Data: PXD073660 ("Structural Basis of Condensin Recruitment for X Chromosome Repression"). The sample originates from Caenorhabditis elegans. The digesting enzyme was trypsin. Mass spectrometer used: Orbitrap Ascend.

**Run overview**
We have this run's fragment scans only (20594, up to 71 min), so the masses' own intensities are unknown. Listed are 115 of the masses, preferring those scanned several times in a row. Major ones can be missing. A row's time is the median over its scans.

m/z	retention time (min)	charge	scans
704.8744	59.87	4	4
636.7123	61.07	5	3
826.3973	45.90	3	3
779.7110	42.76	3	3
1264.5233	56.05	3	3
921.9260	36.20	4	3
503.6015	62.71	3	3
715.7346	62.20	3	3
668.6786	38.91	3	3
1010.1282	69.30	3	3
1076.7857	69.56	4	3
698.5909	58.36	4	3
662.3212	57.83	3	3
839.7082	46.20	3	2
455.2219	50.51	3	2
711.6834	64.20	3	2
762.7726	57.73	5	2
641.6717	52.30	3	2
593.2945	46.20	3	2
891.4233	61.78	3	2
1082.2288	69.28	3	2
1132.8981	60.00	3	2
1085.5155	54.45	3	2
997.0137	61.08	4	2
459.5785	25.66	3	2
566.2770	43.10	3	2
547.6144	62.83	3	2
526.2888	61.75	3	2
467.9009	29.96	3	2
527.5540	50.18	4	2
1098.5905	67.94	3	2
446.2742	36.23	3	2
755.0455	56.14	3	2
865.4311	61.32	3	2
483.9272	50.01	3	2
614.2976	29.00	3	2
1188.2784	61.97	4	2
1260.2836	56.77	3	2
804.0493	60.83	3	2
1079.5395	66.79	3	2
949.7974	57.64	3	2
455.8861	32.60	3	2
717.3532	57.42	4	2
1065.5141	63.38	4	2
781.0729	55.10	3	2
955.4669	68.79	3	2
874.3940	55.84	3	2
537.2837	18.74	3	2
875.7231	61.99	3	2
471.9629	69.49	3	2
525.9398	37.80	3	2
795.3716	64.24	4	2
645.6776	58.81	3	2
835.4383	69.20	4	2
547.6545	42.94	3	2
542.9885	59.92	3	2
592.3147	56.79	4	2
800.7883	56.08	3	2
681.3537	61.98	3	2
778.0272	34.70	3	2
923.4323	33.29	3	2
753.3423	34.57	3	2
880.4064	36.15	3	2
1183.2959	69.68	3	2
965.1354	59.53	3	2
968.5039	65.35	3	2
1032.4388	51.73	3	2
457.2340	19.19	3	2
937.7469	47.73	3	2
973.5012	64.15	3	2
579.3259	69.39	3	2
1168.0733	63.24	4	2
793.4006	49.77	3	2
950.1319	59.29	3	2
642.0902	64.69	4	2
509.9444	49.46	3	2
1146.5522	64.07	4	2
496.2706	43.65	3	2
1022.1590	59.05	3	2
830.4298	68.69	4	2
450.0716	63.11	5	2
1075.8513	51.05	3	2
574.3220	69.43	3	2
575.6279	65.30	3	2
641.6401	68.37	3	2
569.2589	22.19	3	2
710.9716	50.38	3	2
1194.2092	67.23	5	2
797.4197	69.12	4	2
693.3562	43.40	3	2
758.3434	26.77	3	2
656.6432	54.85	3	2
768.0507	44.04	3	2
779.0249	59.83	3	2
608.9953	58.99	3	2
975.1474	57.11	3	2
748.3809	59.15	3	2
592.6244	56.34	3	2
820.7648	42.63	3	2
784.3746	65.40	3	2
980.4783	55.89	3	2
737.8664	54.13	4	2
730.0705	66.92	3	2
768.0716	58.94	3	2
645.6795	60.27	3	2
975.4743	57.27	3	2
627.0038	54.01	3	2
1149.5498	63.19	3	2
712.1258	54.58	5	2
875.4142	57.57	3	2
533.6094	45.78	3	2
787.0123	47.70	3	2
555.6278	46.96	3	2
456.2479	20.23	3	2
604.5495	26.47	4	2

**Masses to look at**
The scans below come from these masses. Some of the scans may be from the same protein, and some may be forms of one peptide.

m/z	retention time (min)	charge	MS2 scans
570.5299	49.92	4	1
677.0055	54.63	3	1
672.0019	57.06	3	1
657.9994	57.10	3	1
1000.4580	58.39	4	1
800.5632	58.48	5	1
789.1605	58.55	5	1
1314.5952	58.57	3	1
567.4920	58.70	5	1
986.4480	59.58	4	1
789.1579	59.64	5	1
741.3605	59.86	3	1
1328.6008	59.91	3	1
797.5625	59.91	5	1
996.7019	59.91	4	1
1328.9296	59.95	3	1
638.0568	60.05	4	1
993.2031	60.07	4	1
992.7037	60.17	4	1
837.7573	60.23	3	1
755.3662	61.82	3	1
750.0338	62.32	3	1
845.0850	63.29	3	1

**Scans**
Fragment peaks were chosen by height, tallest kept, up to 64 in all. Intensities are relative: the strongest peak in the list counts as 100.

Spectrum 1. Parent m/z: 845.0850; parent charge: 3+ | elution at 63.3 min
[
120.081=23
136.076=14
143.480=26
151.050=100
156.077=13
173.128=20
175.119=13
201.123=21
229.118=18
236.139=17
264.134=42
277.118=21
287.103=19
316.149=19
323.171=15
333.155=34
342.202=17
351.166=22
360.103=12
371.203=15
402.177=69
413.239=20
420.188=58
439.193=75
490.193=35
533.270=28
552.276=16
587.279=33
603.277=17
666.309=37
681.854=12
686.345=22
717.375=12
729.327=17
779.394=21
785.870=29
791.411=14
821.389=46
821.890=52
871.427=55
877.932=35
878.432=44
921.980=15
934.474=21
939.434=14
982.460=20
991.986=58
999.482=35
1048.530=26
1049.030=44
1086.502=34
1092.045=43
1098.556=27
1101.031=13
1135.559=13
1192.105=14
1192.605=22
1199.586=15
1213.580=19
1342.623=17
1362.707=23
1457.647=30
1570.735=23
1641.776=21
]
Sequences that fit: unidentified

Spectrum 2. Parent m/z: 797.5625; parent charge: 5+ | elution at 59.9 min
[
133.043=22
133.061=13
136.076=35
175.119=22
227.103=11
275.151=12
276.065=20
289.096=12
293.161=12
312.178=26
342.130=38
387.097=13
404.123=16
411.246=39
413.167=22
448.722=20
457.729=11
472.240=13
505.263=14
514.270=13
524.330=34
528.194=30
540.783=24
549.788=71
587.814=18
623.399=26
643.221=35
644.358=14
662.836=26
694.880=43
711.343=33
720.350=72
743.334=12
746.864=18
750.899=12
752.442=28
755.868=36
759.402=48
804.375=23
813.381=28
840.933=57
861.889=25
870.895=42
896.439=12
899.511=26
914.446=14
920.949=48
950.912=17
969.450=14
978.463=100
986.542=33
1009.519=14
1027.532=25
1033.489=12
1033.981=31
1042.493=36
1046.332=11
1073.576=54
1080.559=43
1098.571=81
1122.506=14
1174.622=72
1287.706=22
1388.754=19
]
Sequences that fit:
#1 [+42.0106]-LHQNLHELAPEDADDC[+57.0215]QDC[+57.0215]YETLTSSFEVIVHR - 70%
Ions assigned:
175.119,y1
312.178,y2
411.246,y3
524.330,y4
623.399,y5
752.442,y6
899.511,y7
986.542,y8
1073.576,y9
1174.622,y10
587.814,y10++
1287.706,y11
644.358,y11++
1388.754,y12
694.880,y12++
759.402,y13++
840.933,y14++
920.949,y15++
978.463,y16++
1042.493,y17++
1122.506,y18++
293.161,b2
914.446,b7
457.729,b7++
1027.532,b8
514.270,b8++
1098.571,b9
549.788,b9++
662.836,b11++
720.350,b12++
755.868,b13++
813.381,b14++
870.895,b15++
950.912,b16++
969.450,y16-H2O++
1033.489,y17-H2O++
1033.981,y17-NH3++
275.151,b2-H2O
896.439,b7-H2O
448.722,b7-H2O++
1009.519,b8-H2O
505.263,b8-H2O++
1080.559,b9-H2O
540.783,b9-H2O++
711.343,b12-H2O++
746.864,b13-H2O++
804.375,b14-H2O++
861.889,b15-H2O++
227.103,int(PE)
276.065,int(DC[+57.0215])
289.096,int(C[+57.0215]Q)
342.130,int(PED)
404.123,int(DC[+57.0215]Q)
413.167,int(APED)
528.194,int(PEDAD)
643.221,int(PEDADD)
133.043,imm(C(cam))
136.076,imm(Y)

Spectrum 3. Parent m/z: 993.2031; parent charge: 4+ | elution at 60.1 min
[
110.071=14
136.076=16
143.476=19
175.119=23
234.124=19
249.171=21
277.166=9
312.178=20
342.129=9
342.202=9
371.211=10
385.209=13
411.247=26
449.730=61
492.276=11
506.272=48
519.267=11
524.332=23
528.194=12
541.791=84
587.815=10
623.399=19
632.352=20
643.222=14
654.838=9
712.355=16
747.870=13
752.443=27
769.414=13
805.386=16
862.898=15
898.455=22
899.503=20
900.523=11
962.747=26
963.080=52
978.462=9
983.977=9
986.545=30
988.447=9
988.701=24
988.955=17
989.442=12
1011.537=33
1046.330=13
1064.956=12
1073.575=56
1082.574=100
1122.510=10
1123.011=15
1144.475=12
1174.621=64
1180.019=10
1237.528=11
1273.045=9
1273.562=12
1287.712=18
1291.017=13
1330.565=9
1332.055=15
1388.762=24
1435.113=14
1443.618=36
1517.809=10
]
Sequences that fit:
#1 [+28.0313]-LHQNLHELAPEDADDC[+57.0215]QDC[+57.0215]YETLTSSFEVIVHR - 90%
Ions assigned:
175.119,y1
312.178,y2
411.247,y3
524.332,y4
623.399,y5
752.443,y6
899.503,y7
986.545,y8
1073.575,y9
1174.621,y10
587.815,y10++
1287.712,y11
1388.762,y12
1517.809,y13
978.462,y16++
1122.510,y18++
1180.019,y19++
1237.528,y20++
1273.045,y21++
1330.565,y22++
1443.618,y24++
962.747,y24+++
1435.113,y24-NH3++
988.701,parent-H2O++++
988.955,parent-NH3++++
342.129,int(PED)
342.202,int(EVI)
528.194,int(PEDAD)
643.222,int(PEDADD)
110.071,imm(H)
136.076,imm(Y)
963.080,y24+++ isotope
1123.011,y18++ isotope

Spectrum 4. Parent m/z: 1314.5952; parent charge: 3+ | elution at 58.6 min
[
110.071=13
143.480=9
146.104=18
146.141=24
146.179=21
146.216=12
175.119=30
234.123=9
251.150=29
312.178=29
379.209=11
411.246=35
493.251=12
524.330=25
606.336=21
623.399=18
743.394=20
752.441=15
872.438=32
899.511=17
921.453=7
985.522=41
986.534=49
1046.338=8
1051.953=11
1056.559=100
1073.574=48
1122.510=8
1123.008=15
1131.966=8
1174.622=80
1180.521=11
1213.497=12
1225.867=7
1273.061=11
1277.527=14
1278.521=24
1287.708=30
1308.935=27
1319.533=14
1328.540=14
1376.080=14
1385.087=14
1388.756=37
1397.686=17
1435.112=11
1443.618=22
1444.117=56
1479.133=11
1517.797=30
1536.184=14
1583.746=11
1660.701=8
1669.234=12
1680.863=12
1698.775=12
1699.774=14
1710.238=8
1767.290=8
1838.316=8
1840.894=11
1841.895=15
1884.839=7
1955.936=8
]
Against scan 3, this peptide measures about 28.02 Da lighter. Recurring here: that scan's y9, y10, y11, y12, y13, y18++, y21++ and y24++.
Sequences that fit:
#1 LHQNLHELAPEDADDC[+57.0215]QDC[+57.0215]YETLTSSFEVIVHR - 99%
Ions assigned:
175.119,y1
312.178,y2
411.246,y3
524.330,y4
623.399,y5
752.441,y6
899.511,y7
986.534,y8
1073.574,y9
1174.622,y10
1287.708,y11
1388.756,y12
1517.797,y13
1680.863,y14
1840.894,y15
1122.510,y18++
1273.061,y21++
1443.618,y24++
1479.133,y25++
251.150,b2
379.209,b3
493.251,b4
606.336,b5
743.394,b6
872.438,b7
985.522,b8
1056.559,b9
1397.686,b12
1583.746,b14
1698.775,b15
1277.527,b21++
1435.112,b24++
1319.533,b22-NH3++
1376.080,b23-NH3++
110.071,imm(H)
1123.008,y18++ isotope
1444.117,y24++ isotope
1699.774,b15 isotope
1841.895,y15 isotope

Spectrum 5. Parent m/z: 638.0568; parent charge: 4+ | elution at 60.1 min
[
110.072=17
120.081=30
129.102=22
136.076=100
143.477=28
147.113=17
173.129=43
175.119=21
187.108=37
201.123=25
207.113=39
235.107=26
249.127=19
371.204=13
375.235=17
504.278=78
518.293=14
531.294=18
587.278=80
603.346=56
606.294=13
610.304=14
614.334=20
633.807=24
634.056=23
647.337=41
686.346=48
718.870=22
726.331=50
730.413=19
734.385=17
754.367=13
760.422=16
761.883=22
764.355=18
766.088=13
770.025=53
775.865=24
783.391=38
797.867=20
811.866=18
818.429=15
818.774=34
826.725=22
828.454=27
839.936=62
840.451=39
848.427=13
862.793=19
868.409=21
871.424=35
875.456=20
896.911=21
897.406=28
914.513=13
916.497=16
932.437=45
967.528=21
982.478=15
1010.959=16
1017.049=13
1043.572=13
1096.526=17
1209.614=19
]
Sequences that fit:
#1 AGLSSIDLLALDEDVQGQVSESHK with a calcium ion in place of two protons (+37.947 Da) (unlocalised) - 40%
Ions assigned:
147.113,y1
371.204,y3
587.278,y5
686.346,y6
871.424,y8
896.911,y16++
1010.959,y18++
770.025,y21+++
826.725,y23+++
129.102,y1-H2O
633.807,parent-NH3++++
110.072,imm(H)
634.056,parent-NH3++++ isotope
897.406,y16++ isotope

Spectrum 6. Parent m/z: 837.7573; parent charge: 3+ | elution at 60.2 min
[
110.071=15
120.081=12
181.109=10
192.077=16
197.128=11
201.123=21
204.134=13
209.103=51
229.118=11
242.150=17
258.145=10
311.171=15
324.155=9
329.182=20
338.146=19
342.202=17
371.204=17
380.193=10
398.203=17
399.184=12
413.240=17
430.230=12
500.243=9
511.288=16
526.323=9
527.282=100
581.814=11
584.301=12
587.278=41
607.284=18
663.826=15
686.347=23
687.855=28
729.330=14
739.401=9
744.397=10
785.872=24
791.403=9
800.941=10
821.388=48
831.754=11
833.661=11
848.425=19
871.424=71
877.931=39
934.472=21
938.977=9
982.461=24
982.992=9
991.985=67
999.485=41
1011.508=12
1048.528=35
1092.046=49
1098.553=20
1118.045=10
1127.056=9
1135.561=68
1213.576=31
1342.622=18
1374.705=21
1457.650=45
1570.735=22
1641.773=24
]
Sequences that fit:
#1 AGLSSIDLLALDEDVQGQVSESHK - 99%
Ions assigned:
371.204,y3
500.243,y4
587.278,y5
686.347,y6
871.424,y8
999.485,y9
1098.553,y10
1213.576,y11
1342.622,y12
1457.650,y13
729.330,y13++
1570.735,y14
785.872,y14++
1641.773,y15
821.388,y15++
877.931,y16++
934.472,y17++
991.985,y18++
1048.528,y19++
1092.046,y20++
1135.561,y21++
242.150,b3
329.182,b4
982.461,y9-NH3
1127.056,y21-NH3++
311.171,b4-H2O
398.203,b5-H2O
511.288,b6-H2O
739.401,b8-H2O
831.754,parent-H2O+++
201.123,int(LS)
229.118,int(ID)
258.145,int(GLS)
342.202,int(IDL)
413.240,int(DLLA)
110.071,imm(H)

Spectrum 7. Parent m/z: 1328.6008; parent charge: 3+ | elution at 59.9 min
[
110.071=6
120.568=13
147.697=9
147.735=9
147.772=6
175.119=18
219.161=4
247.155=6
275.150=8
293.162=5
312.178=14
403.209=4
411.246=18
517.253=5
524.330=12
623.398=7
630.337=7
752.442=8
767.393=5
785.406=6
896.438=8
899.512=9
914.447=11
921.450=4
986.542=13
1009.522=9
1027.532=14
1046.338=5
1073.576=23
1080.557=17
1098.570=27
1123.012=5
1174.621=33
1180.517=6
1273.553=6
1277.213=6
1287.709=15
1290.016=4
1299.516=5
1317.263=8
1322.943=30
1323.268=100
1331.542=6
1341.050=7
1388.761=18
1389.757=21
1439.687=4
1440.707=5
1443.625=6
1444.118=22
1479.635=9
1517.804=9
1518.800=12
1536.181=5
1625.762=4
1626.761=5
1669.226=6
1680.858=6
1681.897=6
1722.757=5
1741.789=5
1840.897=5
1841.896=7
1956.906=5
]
Against scan 4, the neutral mass is about 42.02 Da heavier. Shared peaks include scan 4's y9, y10, y11, y12, y13, y14, y15 and y24++. Shifted by that mass: scan 4's b2 to 293.162, b6 to 785.406, b7 to 914.447, b8 to 1027.532, b9 to 1098.570.
Sequences that fit:
#1 [+42.0106]-LHQNLHELAPEDADDC[+57.0215]QDC[+57.0215]YETLTSSFEVIVHR - 85%
Ions assigned:
175.119,y1
312.178,y2
411.246,y3
524.330,y4
623.398,y5
752.442,y6
899.512,y7
986.542,y8
1073.576,y9
1174.621,y10
1287.709,y11
1388.761,y12
1517.804,y13
1680.858,y14
1840.897,y15
1443.625,y24++
293.162,b2
785.406,b6
914.447,b7
1027.532,b8
1098.570,b9
1439.687,b12
1625.762,b14
275.150,b2-H2O
403.209,b3-H2O
517.253,b4-H2O
630.337,b5-H2O
767.393,b6-H2O
896.438,b7-H2O
1009.522,b8-H2O
1080.557,b9-H2O
1722.757,b15-H2O
1290.016,b21-NH3++
110.071,imm(H)
1389.757,y12 isotope
1518.800,y13 isotope
1626.761,b14 isotope
1841.896,y15 isotope

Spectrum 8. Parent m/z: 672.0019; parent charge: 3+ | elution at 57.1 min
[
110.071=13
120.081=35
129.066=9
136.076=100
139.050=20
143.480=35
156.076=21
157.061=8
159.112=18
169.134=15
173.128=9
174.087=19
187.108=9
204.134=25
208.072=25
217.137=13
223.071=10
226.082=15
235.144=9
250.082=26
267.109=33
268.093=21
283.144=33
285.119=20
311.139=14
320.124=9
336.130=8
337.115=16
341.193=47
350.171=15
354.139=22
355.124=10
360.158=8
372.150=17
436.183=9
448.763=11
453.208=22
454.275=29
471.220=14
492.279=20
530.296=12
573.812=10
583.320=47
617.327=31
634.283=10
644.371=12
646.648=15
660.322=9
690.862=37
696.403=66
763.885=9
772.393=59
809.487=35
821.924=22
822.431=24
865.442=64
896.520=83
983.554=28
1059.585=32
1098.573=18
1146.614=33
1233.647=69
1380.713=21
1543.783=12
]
Sequences that fit:
#1 [+42.0106]-NQSVYFSSYSLLELHGK - 85%
Ions assigned:
204.134,y2
341.193,y3
454.275,y4
583.320,y5
696.403,y6
809.487,y7
896.520,y8
448.763,y8++
1059.585,y9
530.296,y9++
1146.614,y10
573.812,y10++
1233.647,y11
617.327,y11++
1380.713,y12
690.862,y12++
1543.783,y13
772.393,y13++
821.924,y14++
865.442,y15++
157.061,b1
285.119,b2
372.150,b3
471.220,b4
634.283,b5
187.108,y2-NH3
763.885,y13-NH3++
267.109,b2-H2O
268.093,b2-NH3
354.139,b3-H2O
355.124,b3-NH3
453.208,b4-H2O
129.066,a1
283.144,int(YF-CO)
311.139,int(YF)
350.171,int(SVY)
110.071,imm(H)
120.081,imm(F)
136.076,imm(Y)
822.431,y14++ isotope

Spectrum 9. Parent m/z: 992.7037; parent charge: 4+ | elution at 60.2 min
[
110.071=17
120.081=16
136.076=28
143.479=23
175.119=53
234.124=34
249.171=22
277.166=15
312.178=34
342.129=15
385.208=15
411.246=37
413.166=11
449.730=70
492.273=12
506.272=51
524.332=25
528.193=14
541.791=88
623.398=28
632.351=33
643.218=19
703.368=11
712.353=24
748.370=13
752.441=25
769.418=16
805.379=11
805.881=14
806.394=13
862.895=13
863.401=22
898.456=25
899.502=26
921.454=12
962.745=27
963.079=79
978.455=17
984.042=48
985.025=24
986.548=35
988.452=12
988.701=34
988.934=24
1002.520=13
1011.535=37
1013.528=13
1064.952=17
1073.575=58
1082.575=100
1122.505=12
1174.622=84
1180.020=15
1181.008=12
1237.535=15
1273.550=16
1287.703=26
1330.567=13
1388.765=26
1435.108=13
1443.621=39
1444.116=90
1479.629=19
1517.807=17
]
Against scan 4, this peptide measures about 26.02 Da heavier. The peaks in common include scan 4's y8, y9, y10, y11, y12, y13, y18++ and y24++. Moved by the same mass: that scan's b2 to 277.166, b5 to 632.351, b6 to 769.418, b7 to 898.456, b8 to 1011.535.
Sequences that fit:
#1 [+26.0157]-LHQNLHELAPEDADDC[+57.0215]QDC[+57.0215]YETLTSSFEVIVHR - 85%
Ions assigned:
175.119,y1
312.178,y2
411.246,y3
524.332,y4
623.398,y5
752.441,y6
899.502,y7
986.548,y8
1073.575,y9
1174.622,y10
1287.703,y11
1388.765,y12
1517.807,y13
978.455,y16++
1122.505,y18++
1180.020,y19++
1237.535,y20++
1330.567,y22++
1443.621,y24++
962.745,y24+++
277.166,b2
632.351,b5
769.418,b6
385.208,b6++
898.456,b7
449.730,b7++
1011.535,b8
506.272,b8++
1082.575,b9
541.791,b9++
712.353,b12++
805.379,b14++
862.895,b15++
1435.108,y24-NH3++
249.171,a2
988.452,parent-NH3++++
342.129,int(PED)
413.166,int(APED)
528.193,int(PEDAD)
643.218,int(PEDADD)
110.071,imm(H)
120.081,imm(F)
136.076,imm(Y)
805.881,b14++ isotope
863.401,b15++ isotope
963.079,y24+++ isotope
988.701,parent-NH3++++ isotope
1444.116,y24++ isotope

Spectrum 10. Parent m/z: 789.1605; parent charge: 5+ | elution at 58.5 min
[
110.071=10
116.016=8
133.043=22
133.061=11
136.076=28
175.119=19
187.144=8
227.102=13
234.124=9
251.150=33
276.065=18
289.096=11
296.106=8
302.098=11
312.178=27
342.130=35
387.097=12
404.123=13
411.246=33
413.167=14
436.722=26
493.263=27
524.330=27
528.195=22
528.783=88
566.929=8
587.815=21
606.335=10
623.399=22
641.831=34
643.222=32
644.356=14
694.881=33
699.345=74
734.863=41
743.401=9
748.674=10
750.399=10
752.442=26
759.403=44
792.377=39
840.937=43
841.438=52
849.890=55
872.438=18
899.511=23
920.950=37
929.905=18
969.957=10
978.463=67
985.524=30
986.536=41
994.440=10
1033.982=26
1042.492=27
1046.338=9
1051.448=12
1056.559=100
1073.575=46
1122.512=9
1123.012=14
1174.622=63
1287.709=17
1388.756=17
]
The same neutral mass as scan 4, in a different charge state and at about the same time. The peaks in common include scan 4's y6, y7, y8, y9, y10, y11, y12 and y18++.
Sequences that fit:
#1 LHQNLHELAPEDADDC[+57.0215]QDC[+57.0215]YETLTSSFEVIVHR - 99%
Ions assigned:
175.119,y1
312.178,y2
411.246,y3
524.330,y4
623.399,y5
752.442,y6
899.511,y7
986.536,y8
1073.575,y9
1174.622,y10
587.815,y10++
1287.709,y11
644.356,y11++
1388.756,y12
694.881,y12++
759.403,y13++
840.937,y14++
920.950,y15++
978.463,y16++
1042.492,y17++
1122.512,y18++
748.674,y18+++
251.150,b2
606.335,b5
743.401,b6
872.438,b7
436.722,b7++
985.524,b8
493.263,b8++
1056.559,b9
528.783,b9++
641.831,b11++
699.345,b12++
734.863,b13++
792.377,b14++
849.890,b15++
566.929,b15+++
929.905,b16++
1051.448,b18++
750.399,y13-H2O++
969.957,y16-NH3++
1033.982,y17-NH3++
227.102,int(PE)
276.065,int(DC[+57.0215])
289.096,int(C[+57.0215]Q)
302.098,int(DAD)
342.130,int(PED)
404.123,int(DC[+57.0215]Q)
413.167,int(APED)
528.195,int(PEDAD)
643.222,int(PEDADD)
110.071,imm(H)
133.043,imm(C(cam))
136.076,imm(Y)
841.438,y14++ isotope
1123.012,y18++ isotope

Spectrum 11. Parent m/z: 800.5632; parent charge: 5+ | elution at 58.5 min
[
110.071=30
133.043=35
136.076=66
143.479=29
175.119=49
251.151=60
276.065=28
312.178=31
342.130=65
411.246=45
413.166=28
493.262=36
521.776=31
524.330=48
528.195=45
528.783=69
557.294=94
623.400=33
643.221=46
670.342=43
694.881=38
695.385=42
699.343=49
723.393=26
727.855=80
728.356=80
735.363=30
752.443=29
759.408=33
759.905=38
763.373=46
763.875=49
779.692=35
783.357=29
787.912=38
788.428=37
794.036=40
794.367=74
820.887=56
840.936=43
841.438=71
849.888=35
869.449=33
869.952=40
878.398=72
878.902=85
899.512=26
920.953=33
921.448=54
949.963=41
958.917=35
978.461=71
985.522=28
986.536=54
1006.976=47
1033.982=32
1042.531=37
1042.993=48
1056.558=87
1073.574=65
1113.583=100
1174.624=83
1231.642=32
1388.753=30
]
Sequences that fit:
#1 LHQNLH[+57.0215]ELAPEDADDC[+57.0215]QDC[+57.0215]YETLTSSFEVIVHR - 30%
#2 LHQNLHELAPE[+57.0215]DADDC[+57.0215]QDC[+57.0215]YETLTSSFEVIVHR - 25%
#3 LHQNLHE[+57.0215]LAPEDADDC[+57.0215]QDC[+57.0215]YETLTSSFEVIVHR - 10%
Ions assigned for the leading candidate:
175.119,y1
312.178,y2
411.246,y3
524.330,y4
623.400,y5
752.443,y6
899.512,y7
986.536,y8
1073.574,y9
1174.624,y10
1388.753,y12
694.881,y12++
759.408,y13++
840.936,y14++
920.953,y15++
978.461,y16++
251.151,b2
521.776,b8++
1113.583,b9
557.294,b9++
670.342,b11++
727.855,b12++
763.373,b13++
820.887,b14++
878.398,b15++
1056.558,y9-NH3
528.783,y9-NH3++
1033.982,y17-NH3++
276.065,int(DC[+57.0215])
342.130,int(PED)
413.166,int(APED)
528.195,int(PEDAD)
643.221,int(PEDADD)
110.071,imm(H)
133.043,imm(C(cam))
136.076,imm(Y)
695.385,y12++ isotope
728.356,b12++ isotope
759.905,y13++ isotope
763.875,b13++ isotope
841.438,y14++ isotope
878.902,b15++ isotope
921.448,y15++ isotope

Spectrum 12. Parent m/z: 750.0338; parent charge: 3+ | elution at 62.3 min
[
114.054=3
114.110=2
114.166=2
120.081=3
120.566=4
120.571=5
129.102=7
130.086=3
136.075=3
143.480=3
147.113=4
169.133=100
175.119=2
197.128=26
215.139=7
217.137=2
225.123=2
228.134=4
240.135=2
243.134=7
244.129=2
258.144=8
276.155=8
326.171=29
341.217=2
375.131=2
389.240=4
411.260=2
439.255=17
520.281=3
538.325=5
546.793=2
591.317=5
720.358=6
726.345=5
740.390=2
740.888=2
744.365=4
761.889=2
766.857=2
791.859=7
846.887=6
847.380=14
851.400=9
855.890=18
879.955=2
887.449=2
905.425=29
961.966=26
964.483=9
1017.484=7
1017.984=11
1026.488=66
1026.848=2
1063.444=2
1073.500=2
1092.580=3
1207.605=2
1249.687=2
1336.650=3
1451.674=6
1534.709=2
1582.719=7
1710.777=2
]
Sequences that fit:
#1 [+26.0157]-AVELVQMDEDKLMEAMIEK - 80%
Ions assigned:
147.113,y1
276.155,y2
389.240,y3
520.281,y4
591.317,y5
720.358,y6
851.400,y7
964.483,y8
1092.580,y9
546.793,y9++
1207.605,y10
1336.650,y11
1451.674,y12
726.345,y12++
1582.719,y13
791.859,y13++
1710.777,y14
855.890,y14++
905.425,y15++
961.966,y16++
1026.488,y17++
197.128,b2
326.171,b3
439.255,b4
538.325,b5
129.102,y1-H2O
130.086,y1-NH3
258.144,y2-H2O
846.887,y14-H2O++
847.380,y14-NH3++
1017.484,y17-H2O++
169.133,a2
411.260,a4
744.365,parent-NH3+++
215.139,int(EL-CO)
225.123,int(EL-H2O)
228.134,int(VQ)
243.134,int(EL)
244.129,int(DK)
341.217,int(LVQ)
375.131,int(QMD)
1017.984,y17-H2O++ isotope

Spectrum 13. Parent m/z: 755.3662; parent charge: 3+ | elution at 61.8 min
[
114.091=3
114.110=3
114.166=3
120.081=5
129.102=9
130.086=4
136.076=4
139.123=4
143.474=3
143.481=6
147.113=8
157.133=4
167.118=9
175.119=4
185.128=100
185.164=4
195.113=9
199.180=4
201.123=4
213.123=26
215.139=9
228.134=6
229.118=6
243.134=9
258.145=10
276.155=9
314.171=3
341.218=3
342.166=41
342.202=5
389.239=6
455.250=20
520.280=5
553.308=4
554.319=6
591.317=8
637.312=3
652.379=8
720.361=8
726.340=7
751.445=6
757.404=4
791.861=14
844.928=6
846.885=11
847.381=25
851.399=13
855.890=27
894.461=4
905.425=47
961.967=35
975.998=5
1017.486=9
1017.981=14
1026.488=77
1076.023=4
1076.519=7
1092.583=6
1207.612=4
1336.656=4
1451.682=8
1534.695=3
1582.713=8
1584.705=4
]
Sequences that fit:
#1 [+42.0106]-AVELVQMDEDKLMEAMIEK - 85%
Ions assigned:
147.113,y1
276.155,y2
389.239,y3
520.280,y4
591.317,y5
720.361,y6
851.399,y7
1092.583,y9
1207.612,y10
1336.656,y11
1451.682,y12
726.340,y12++
1582.713,y13
791.861,y13++
855.890,y14++
905.425,y15++
961.967,y16++
1026.488,y17++
1076.023,y18++
213.123,b2
342.166,b3
455.250,b4
554.319,b5
129.102,y1-H2O
130.086,y1-NH3
258.145,y2-H2O
846.885,y14-H2O++
847.381,y14-NH3++
1017.486,y17-H2O++
1017.981,y17-NH3++
195.113,b2-H2O
185.128,a2
314.171,a3
201.123,int(VE-CO)
215.139,int(EL-CO)
228.134,int(VQ)
229.118,int(VE)
243.134,int(EL)
341.218,int(LVQ)
342.202,int(VEL)
1076.519,y18++ isotope

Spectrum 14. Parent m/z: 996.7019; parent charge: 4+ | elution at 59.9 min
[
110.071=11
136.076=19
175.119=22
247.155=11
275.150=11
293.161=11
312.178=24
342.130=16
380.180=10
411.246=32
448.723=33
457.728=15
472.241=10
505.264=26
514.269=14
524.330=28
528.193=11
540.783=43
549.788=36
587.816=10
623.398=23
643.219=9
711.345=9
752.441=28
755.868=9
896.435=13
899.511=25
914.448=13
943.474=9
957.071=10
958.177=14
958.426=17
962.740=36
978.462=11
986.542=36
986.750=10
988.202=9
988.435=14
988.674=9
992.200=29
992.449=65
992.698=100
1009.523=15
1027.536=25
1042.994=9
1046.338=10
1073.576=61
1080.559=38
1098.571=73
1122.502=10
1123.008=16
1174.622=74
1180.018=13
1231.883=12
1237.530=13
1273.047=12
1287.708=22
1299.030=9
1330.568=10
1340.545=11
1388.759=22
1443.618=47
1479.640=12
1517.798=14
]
Same neutral mass as scan 7, at another charge and at about the same time. Recurring here: that scan's y7, y8, y9, y10, y11, y12, y13 and y24++.
Sequences that fit:
#1 [+42.0106]-LHQNLHELAPEDADDC[+57.0215]QDC[+57.0215]YETLTSSFEVIVHR - 75%
Ions assigned:
175.119,y1
312.178,y2
411.246,y3
524.330,y4
623.398,y5
752.441,y6
899.511,y7
986.542,y8
1073.576,y9
1174.622,y10
587.816,y10++
1287.708,y11
1388.759,y12
1517.798,y13
978.462,y16++
1122.502,y18++
1180.018,y19++
1237.530,y20++
1273.047,y21++
1330.568,y22++
1443.618,y24++
962.740,y24+++
293.161,b2
914.448,b7
457.728,b7++
1027.536,b8
514.269,b8++
1098.571,b9
549.788,b9++
755.868,b13++
275.150,b2-H2O
896.435,b7-H2O
448.723,b7-H2O++
1009.523,b8-H2O
505.264,b8-H2O++
1080.559,b9-H2O
540.783,b9-H2O++
711.345,b12-H2O++
1340.545,b22-NH3++
992.200,parent-H2O++++
992.449,parent-NH3++++
342.130,int(PED)
528.193,int(PEDAD)
643.219,int(PEDADD)
110.071,imm(H)
136.076,imm(Y)
992.698,parent-NH3++++ isotope
1123.008,y18++ isotope

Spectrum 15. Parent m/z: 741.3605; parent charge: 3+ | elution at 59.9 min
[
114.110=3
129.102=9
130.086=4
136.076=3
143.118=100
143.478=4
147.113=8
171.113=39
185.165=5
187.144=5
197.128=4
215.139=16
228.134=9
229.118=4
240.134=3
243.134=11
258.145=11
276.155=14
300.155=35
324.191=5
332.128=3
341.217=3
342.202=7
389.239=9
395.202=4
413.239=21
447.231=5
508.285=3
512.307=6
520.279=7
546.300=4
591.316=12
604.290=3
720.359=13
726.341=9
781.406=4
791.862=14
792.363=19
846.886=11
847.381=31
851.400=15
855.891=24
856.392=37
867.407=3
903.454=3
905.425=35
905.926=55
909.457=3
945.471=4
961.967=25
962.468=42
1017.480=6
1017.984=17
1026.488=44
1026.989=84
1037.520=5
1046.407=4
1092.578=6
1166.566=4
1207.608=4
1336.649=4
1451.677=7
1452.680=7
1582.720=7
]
Relative to scan 13, the neutral mass is about 42.02 Da lighter. The peaks in common include that scan's y12, y12++, y13, y13++, y14++, y15++, y16++ and y17++. Shifted by that mass: that scan's b3 to 300.155, b4 to 413.239, b5 to 512.307.
Sequences that fit:
#1 AVELVQMDEDKLMEAMIEK - 99%
Ions assigned:
147.113,y1
276.155,y2
389.239,y3
520.279,y4
591.316,y5
720.359,y6
851.400,y7
1092.578,y9
1207.608,y10
1336.649,y11
1451.677,y12
726.341,y12++
1582.720,y13
791.862,y13++
855.891,y14++
905.425,y15++
961.967,y16++
1026.488,y17++
171.113,b2
300.155,b3
413.239,b4
512.307,b5
129.102,y1-H2O
130.086,y1-NH3
258.145,y2-H2O
846.886,y14-H2O++
847.381,y14-NH3++
1017.480,y17-H2O++
1017.984,y17-NH3++
143.118,a2
215.139,int(EL-CO)
228.134,int(VQ)
229.118,int(VE)
243.134,int(EL)
324.191,int(VEL-H2O)
332.128,int(MEA)
341.217,int(LVQ)
342.202,int(VEL)
792.363,y13++ isotope
856.392,y14++ isotope
905.926,y15++ isotope
962.468,y16++ isotope
1026.989,y17++ isotope
1452.680,y12 isotope

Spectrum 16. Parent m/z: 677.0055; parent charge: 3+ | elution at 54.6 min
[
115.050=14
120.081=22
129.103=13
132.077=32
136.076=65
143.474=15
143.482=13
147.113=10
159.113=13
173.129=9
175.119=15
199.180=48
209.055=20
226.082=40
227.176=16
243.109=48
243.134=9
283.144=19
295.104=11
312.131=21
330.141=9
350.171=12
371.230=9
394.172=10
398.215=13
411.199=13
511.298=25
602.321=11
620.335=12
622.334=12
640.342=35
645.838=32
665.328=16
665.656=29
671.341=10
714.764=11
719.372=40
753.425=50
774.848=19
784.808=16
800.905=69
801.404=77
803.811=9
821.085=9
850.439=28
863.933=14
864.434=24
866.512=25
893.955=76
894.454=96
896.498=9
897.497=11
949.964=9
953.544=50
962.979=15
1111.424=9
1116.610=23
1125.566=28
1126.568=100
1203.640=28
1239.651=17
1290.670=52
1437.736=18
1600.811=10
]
Sequences that fit:
#1 NQSVYFSSYSLLELH[+57.0215]GK - 75%
Ions assigned:
147.113,y1
398.215,y3
511.298,y4
640.342,y5
753.425,y6
866.512,y7
953.544,y8
1116.610,y9
1203.640,y10
602.321,y10++
1290.670,y11
645.838,y11++
1437.736,y12
719.372,y12++
1600.811,y13
800.905,y13++
850.439,y14++
893.955,y15++
243.109,b2
330.141,b3
129.103,y1-H2O
622.334,y5-H2O
226.082,b2-NH3
312.131,b3-H2O
411.199,b4-H2O
199.180,int(LL-CO)
227.176,int(LL)
243.134,int(LE)
350.171,int(SVY)
120.081,imm(F)
136.076,imm(Y)
801.404,y13++ isotope
894.454,y15++ isotope

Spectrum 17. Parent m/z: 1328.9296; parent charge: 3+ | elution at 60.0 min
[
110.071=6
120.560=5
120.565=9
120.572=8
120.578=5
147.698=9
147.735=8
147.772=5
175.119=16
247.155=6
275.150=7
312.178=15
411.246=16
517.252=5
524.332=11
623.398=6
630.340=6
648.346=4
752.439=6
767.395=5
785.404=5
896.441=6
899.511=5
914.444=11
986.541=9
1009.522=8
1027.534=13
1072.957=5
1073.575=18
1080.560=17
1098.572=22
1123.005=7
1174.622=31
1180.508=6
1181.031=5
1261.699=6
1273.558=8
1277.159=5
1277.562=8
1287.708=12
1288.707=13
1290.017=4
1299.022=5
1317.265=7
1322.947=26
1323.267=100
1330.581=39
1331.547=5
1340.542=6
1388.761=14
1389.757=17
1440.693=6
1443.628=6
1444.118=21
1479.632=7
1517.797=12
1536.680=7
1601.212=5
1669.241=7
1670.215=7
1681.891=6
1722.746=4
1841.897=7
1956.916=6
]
Sequences that fit:
#1 [+43.0058]-LHQNLHELAPEDADDC[+57.0215]QDC[+57.0215]YETLTSSFEVIVHR - 40%
Ions assigned:
175.119,y1
312.178,y2
411.246,y3
524.332,y4
623.398,y5
752.439,y6
899.511,y7
986.541,y8
1073.575,y9
1174.622,y10
1287.708,y11
1388.761,y12
1517.797,y13
1330.581,y22++
1443.628,y24++
1440.693,b12
1072.957,b18++
1299.022,b21++
1290.017,b21-H2O++
1340.542,b22-H2O++
1323.267,parent-NH3+++
110.071,imm(H)
1288.707,y11 isotope
1389.757,y12 isotope
1444.118,y24++ isotope

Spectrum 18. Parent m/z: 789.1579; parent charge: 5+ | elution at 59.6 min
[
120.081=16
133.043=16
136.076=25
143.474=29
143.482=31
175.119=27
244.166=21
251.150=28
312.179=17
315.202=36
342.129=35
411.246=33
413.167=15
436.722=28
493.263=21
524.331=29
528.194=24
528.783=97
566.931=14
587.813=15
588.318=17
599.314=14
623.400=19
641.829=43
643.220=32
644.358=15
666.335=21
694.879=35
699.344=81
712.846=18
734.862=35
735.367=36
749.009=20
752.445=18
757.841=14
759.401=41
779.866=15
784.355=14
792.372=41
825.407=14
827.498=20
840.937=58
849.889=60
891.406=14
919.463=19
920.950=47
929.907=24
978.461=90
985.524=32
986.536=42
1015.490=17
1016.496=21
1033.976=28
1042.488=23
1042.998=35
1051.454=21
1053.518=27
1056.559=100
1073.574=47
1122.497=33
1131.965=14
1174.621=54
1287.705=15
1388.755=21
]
The same neutral mass as scan 4, in a different charge state. Recurring here: that scan's y5, y6, y8, y9, y10, y11, y12 and y18++.
Sequences that fit:
#1 LHQNLHELAPEDADDC[+57.0215]QDC[+57.0215]YETLTSSFEVIVHR - 99%
Ions assigned:
175.119,y1
312.179,y2
411.246,y3
524.331,y4
623.400,y5
752.445,y6
986.536,y8
1073.574,y9
1174.621,y10
587.813,y10++
1287.705,y11
644.358,y11++
1388.755,y12
694.879,y12++
759.401,y13++
840.937,y14++
920.950,y15++
978.461,y16++
1042.488,y17++
1122.497,y18++
251.150,b2
436.722,b7++
985.524,b8
493.263,b8++
1056.559,b9
528.783,b9++
641.829,b11++
699.344,b12++
734.862,b13++
792.372,b14++
849.889,b15++
566.931,b15+++
929.907,b16++
1051.454,b18++
1033.976,y17-NH3++
588.318,b5-H2O
342.129,int(PED)
413.167,int(APED)
528.194,int(PEDAD)
643.220,int(PEDADD)
120.081,imm(F)
133.043,imm(C(cam))
136.076,imm(Y)
735.367,b13++ isotope
1042.998,y17++ isotope

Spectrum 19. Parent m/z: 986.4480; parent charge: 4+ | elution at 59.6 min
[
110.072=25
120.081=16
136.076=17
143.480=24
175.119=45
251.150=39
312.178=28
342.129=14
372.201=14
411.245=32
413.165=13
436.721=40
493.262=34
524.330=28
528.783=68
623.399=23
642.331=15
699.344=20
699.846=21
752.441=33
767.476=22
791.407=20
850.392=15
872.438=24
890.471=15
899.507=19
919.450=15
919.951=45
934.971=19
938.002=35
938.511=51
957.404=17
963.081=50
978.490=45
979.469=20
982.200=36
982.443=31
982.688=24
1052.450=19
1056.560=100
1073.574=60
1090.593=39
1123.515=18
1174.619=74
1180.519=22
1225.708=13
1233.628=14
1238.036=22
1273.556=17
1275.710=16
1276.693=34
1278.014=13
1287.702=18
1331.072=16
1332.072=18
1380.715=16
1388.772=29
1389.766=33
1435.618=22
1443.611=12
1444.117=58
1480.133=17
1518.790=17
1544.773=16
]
Compared with scan 10, the neutral mass is about 1.00 Da heavier. The peaks in common include that scan's y4, y5, y6, y7, y9, y10, y11 and y12.
Sequences that fit:
#1 LHQNLHELAPEDADDC[+57.0215]Q[+0.9840]DC[+57.0215]YETLTSSFEVIVHR - 50%
#2 LHQNLHELAPEDADDC[+57.0215]QDC[+57.0215]YETLTSSFEVIVHR at M+1 - 35%
Ions assigned for the leading candidate:
175.119,y1
312.178,y2
411.245,y3
524.330,y4
623.399,y5
752.441,y6
899.507,y7
1073.574,y9
1174.619,y10
1287.702,y11
1388.772,y12
1180.519,y19++
1238.036,y20++
1273.556,y21++
1331.072,y22++
1444.117,y24++
963.081,y24+++
251.150,b2
372.201,b6++
872.438,b7
436.721,b7++
493.262,b8++
1056.560,b9
528.783,b9++
699.344,b12++
1278.014,b21++
1435.618,b24++
957.404,b24+++
982.200,parent-NH3++++
342.129,int(PED)
413.165,int(APED)
110.072,imm(H)
120.081,imm(F)
136.076,imm(Y)
699.846,b12++ isotope
982.443,parent-NH3++++ isotope
982.688,parent-NH3++++ 2nd isotope
1389.766,y12 isotope

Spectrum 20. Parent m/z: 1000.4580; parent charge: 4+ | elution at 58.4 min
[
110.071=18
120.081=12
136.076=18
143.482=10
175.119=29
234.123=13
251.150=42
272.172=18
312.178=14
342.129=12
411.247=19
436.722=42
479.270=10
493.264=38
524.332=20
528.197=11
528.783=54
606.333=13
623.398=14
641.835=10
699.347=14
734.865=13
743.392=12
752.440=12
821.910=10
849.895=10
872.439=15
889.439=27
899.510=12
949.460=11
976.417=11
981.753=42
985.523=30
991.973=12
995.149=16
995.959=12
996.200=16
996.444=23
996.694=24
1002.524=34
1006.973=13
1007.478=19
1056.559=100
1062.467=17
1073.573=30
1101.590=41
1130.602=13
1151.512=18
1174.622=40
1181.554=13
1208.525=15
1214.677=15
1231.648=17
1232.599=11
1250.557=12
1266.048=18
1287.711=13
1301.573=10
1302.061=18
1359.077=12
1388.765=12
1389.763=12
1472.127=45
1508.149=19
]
Compared with scan 10, this peptide measures about 57.04 Da heavier. The peaks in common include scan 10's y4, y5, y6, y7, y9, y10, y11 and y12. Shifted by that mass, divided by the ion's charge: that scan's y15++ to 949.460, y16++ to 1006.973.
Sequences that fit:
#1 LHQNLHELAPEDADDC[+57.0215]QDC[+57.0215]YE[+57.0215]TLTSSFEVIVHR - 70%
Ions assigned:
175.119,y1
312.178,y2
411.247,y3
524.332,y4
623.398,y5
752.440,y6
899.510,y7
1073.573,y9
1174.622,y10
1287.711,y11
1388.765,y12
949.460,y15++
1006.973,y16++
1208.525,y19++
1266.048,y20++
1301.573,y21++
1359.077,y22++
1472.127,y24++
981.753,y24+++
251.150,b2
606.333,b5
743.392,b6
872.439,b7
436.722,b7++
985.523,b8
493.264,b8++
1056.559,b9
528.783,b9++
641.835,b11++
699.347,b12++
734.865,b13++
849.895,b15++
995.959,parent-H2O++++
996.200,parent-NH3++++
342.129,int(PED)
528.197,int(PEDAD)
110.071,imm(H)
120.081,imm(F)
136.076,imm(Y)
996.444,parent-NH3++++ isotope
996.694,parent-NH3++++ 2nd isotope
1007.478,y16++ isotope
1389.763,y12 isotope

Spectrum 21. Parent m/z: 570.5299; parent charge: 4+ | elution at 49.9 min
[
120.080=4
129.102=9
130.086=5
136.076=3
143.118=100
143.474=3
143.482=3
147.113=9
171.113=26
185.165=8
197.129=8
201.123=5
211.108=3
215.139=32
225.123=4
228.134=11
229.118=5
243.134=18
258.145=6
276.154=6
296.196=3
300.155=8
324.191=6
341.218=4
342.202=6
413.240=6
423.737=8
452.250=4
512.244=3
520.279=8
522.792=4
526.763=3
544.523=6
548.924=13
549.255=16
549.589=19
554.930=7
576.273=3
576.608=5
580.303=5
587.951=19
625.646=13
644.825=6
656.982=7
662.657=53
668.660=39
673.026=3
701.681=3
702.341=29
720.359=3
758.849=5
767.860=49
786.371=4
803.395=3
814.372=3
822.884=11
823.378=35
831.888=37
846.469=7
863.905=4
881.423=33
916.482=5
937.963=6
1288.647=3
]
Sequences that fit: no confident match

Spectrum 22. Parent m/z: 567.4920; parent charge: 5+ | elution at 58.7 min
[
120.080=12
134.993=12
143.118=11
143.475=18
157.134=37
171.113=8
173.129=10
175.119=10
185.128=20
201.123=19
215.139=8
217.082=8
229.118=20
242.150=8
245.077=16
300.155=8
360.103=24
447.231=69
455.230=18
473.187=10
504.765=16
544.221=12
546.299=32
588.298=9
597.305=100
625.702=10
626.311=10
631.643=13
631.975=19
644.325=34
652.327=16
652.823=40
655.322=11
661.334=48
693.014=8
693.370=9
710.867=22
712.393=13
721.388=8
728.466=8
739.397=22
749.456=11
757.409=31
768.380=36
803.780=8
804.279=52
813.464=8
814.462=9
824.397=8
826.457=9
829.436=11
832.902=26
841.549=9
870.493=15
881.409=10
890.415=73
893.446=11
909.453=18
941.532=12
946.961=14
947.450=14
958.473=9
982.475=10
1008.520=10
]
Sequences that fit:
#1 AGLSSIDLLALDEDVQGQVSESHK[+57.0215]HK - 25%
#2 AGLSSIDLLALDEDVQGQVSESH[+57.0215]KHK - 25%
#3 AGLSSIDLLALDEDVQGQVSESHKH[+57.0215]K - 20%
Ions assigned for the leading candidate:
909.453,y7
455.230,y7++
1008.520,y8
504.765,y8++
597.305,y10++
661.334,y11++
710.867,y12++
768.380,y13++
832.902,y14++
890.415,y15++
946.961,y16++
631.643,y16+++
982.475,y17++
655.322,y17+++
693.014,y18+++
242.150,b3
644.325,b7
757.409,b8
870.493,b9
941.532,b10
588.298,y10-H2O++
652.327,y11-H2O++
652.823,y11-NH3++
824.397,y14-NH3++
881.409,y15-H2O++
626.311,b7-H2O
739.397,b8-H2O
143.118,int(GL-CO)
157.134,int(LA-CO)
171.113,int(GL)
173.129,int(LS-CO)
185.128,int(LA)
201.123,int(LS)
217.082,int(SE)
229.118,int(ID)
245.077,int(DE)
300.155,int(ALD)
360.103,int(DED)
473.187,int(LDED)
631.975,y16+++ isotope

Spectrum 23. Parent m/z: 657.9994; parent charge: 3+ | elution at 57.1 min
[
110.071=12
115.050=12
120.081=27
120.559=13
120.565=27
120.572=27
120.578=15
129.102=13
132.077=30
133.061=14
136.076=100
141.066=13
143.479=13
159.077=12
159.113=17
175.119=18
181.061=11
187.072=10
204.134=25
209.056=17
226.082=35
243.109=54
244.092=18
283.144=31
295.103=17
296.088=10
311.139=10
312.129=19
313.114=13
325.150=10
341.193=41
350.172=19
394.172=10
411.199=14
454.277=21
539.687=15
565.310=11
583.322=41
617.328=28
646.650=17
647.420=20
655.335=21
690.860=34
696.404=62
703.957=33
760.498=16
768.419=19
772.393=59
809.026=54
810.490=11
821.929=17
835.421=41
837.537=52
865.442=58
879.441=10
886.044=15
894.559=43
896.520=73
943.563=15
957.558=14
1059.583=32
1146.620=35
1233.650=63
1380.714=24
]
Compared with scan 8, this peptide measures about 42.01 Da lighter. The peaks in common include scan 8's y10, y11, y11++, y12, y12++, y13++, y14++ and y15++. Shifted by that mass: scan 8's b2 to 243.109.
Sequences that fit:
#1 NQSVYFSSYSLLELHGK - 99%
Ions assigned:
204.134,y2
341.193,y3
454.277,y4
583.322,y5
696.404,y6
896.520,y8
1059.583,y9
1146.620,y10
1233.650,y11
617.328,y11++
1380.714,y12
690.860,y12++
772.393,y13++
821.929,y14++
865.442,y15++
243.109,b2
129.102,y1-H2O
565.310,y5-H2O
226.082,b2-NH3
312.129,b3-H2O
313.114,b3-NH3
411.199,b4-H2O
283.144,int(YF-CO)
311.139,int(YF)
350.172,int(SVY)
110.071,imm(H)
120.081,imm(F)
136.076,imm(Y)

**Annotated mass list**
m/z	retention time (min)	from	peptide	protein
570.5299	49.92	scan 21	unknown	-
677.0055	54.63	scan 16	NQSVYFSSYSLLELH[+57.0215]GK (uncertain)	sdc-3, if the peptide is right
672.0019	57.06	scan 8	[+42.0106]-NQSVYFSSYSLLELHGK	sdc-3
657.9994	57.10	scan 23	NQSVYFSSYSLLELHGK	sdc-3
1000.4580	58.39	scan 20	LHQNLHELAPEDADDC[+57.0215]QDC[+57.0215]YE[+57.0215]TLTSSFEVIVHR (uncertain)	sdc-3, if the peptide is right
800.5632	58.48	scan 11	LHQNLH[+57.0215]ELAPEDADDC[+57.0215]QDC[+57.0215]YETLTSSFEVIVHR (only a guess)	sdc-3, if the peptide is right
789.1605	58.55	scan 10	LHQNLHELAPEDADDC[+57.0215]QDC[+57.0215]YETLTSSFEVIVHR	sdc-3
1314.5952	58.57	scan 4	LHQNLHELAPEDADDC[+57.0215]QDC[+57.0215]YETLTSSFEVIVHR	sdc-3
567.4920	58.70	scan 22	AGLSSIDLLALDEDVQGQVSESHK[+57.0215]HK (only a guess)	sdc-3, if the peptide is right
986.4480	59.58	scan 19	LHQNLHELAPEDADDC[+57.0215]Q[+0.9840]DC[+57.0215]YETLTSSFEVIVHR (uncertain)	sdc-3
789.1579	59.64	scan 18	LHQNLHELAPEDADDC[+57.0215]QDC[+57.0215]YETLTSSFEVIVHR	sdc-3
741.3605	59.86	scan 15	AVELVQMDEDKLMEAMIEK	sdc-3
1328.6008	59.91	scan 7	[+42.0106]-LHQNLHELAPEDADDC[+57.0215]QDC[+57.0215]YETLTSSFEVIVHR	sdc-3
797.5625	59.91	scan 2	[+42.0106]-LHQNLHELAPEDADDC[+57.0215]QDC[+57.0215]YETLTSSFEVIVHR (uncertain)	sdc-3, if the peptide is right
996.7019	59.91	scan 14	[+42.0106]-LHQNLHELAPEDADDC[+57.0215]QDC[+57.0215]YETLTSSFEVIVHR (uncertain)	sdc-3, if the peptide is right
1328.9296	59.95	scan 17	[+43.0058]-LHQNLHELAPEDADDC[+57.0215]QDC[+57.0215]YETLTSSFEVIVHR (only a guess)	sdc-3, if the peptide is right
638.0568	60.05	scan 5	AGLSSIDLLALDEDVQGQVSESHK with a calcium ion in place of two protons (+37.947 Da); the site is not settled (only a guess)	sdc-3, if the peptide is right
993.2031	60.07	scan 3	[+28.0313]-LHQNLHELAPEDADDC[+57.0215]QDC[+57.0215]YETLTSSFEVIVHR	sdc-3
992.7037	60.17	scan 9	[+26.0157]-LHQNLHELAPEDADDC[+57.0215]QDC[+57.0215]YETLTSSFEVIVHR	sdc-3
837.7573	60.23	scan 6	AGLSSIDLLALDEDVQGQVSESHK	sdc-3
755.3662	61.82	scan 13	[+42.0106]-AVELVQMDEDKLMEAMIEK	sdc-3
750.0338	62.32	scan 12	[+26.0157]-AVELVQMDEDKLMEAMIEK (uncertain)	sdc-3, if the peptide is right
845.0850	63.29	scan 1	unknown	-

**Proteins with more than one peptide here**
- Scans 3, 4, 6, 7, 8, 9, 10, 13, 15, 18, 19 and 23: 4 peptides of Zinc finger protein sdc-3 (sdc-3, P34706). These scans cover residues 2035-2077 and 2087-2136 of its 2150 residues. Scans 2, 5, 11, 12, 14, 16, 17, 20 and 22 may belong here too.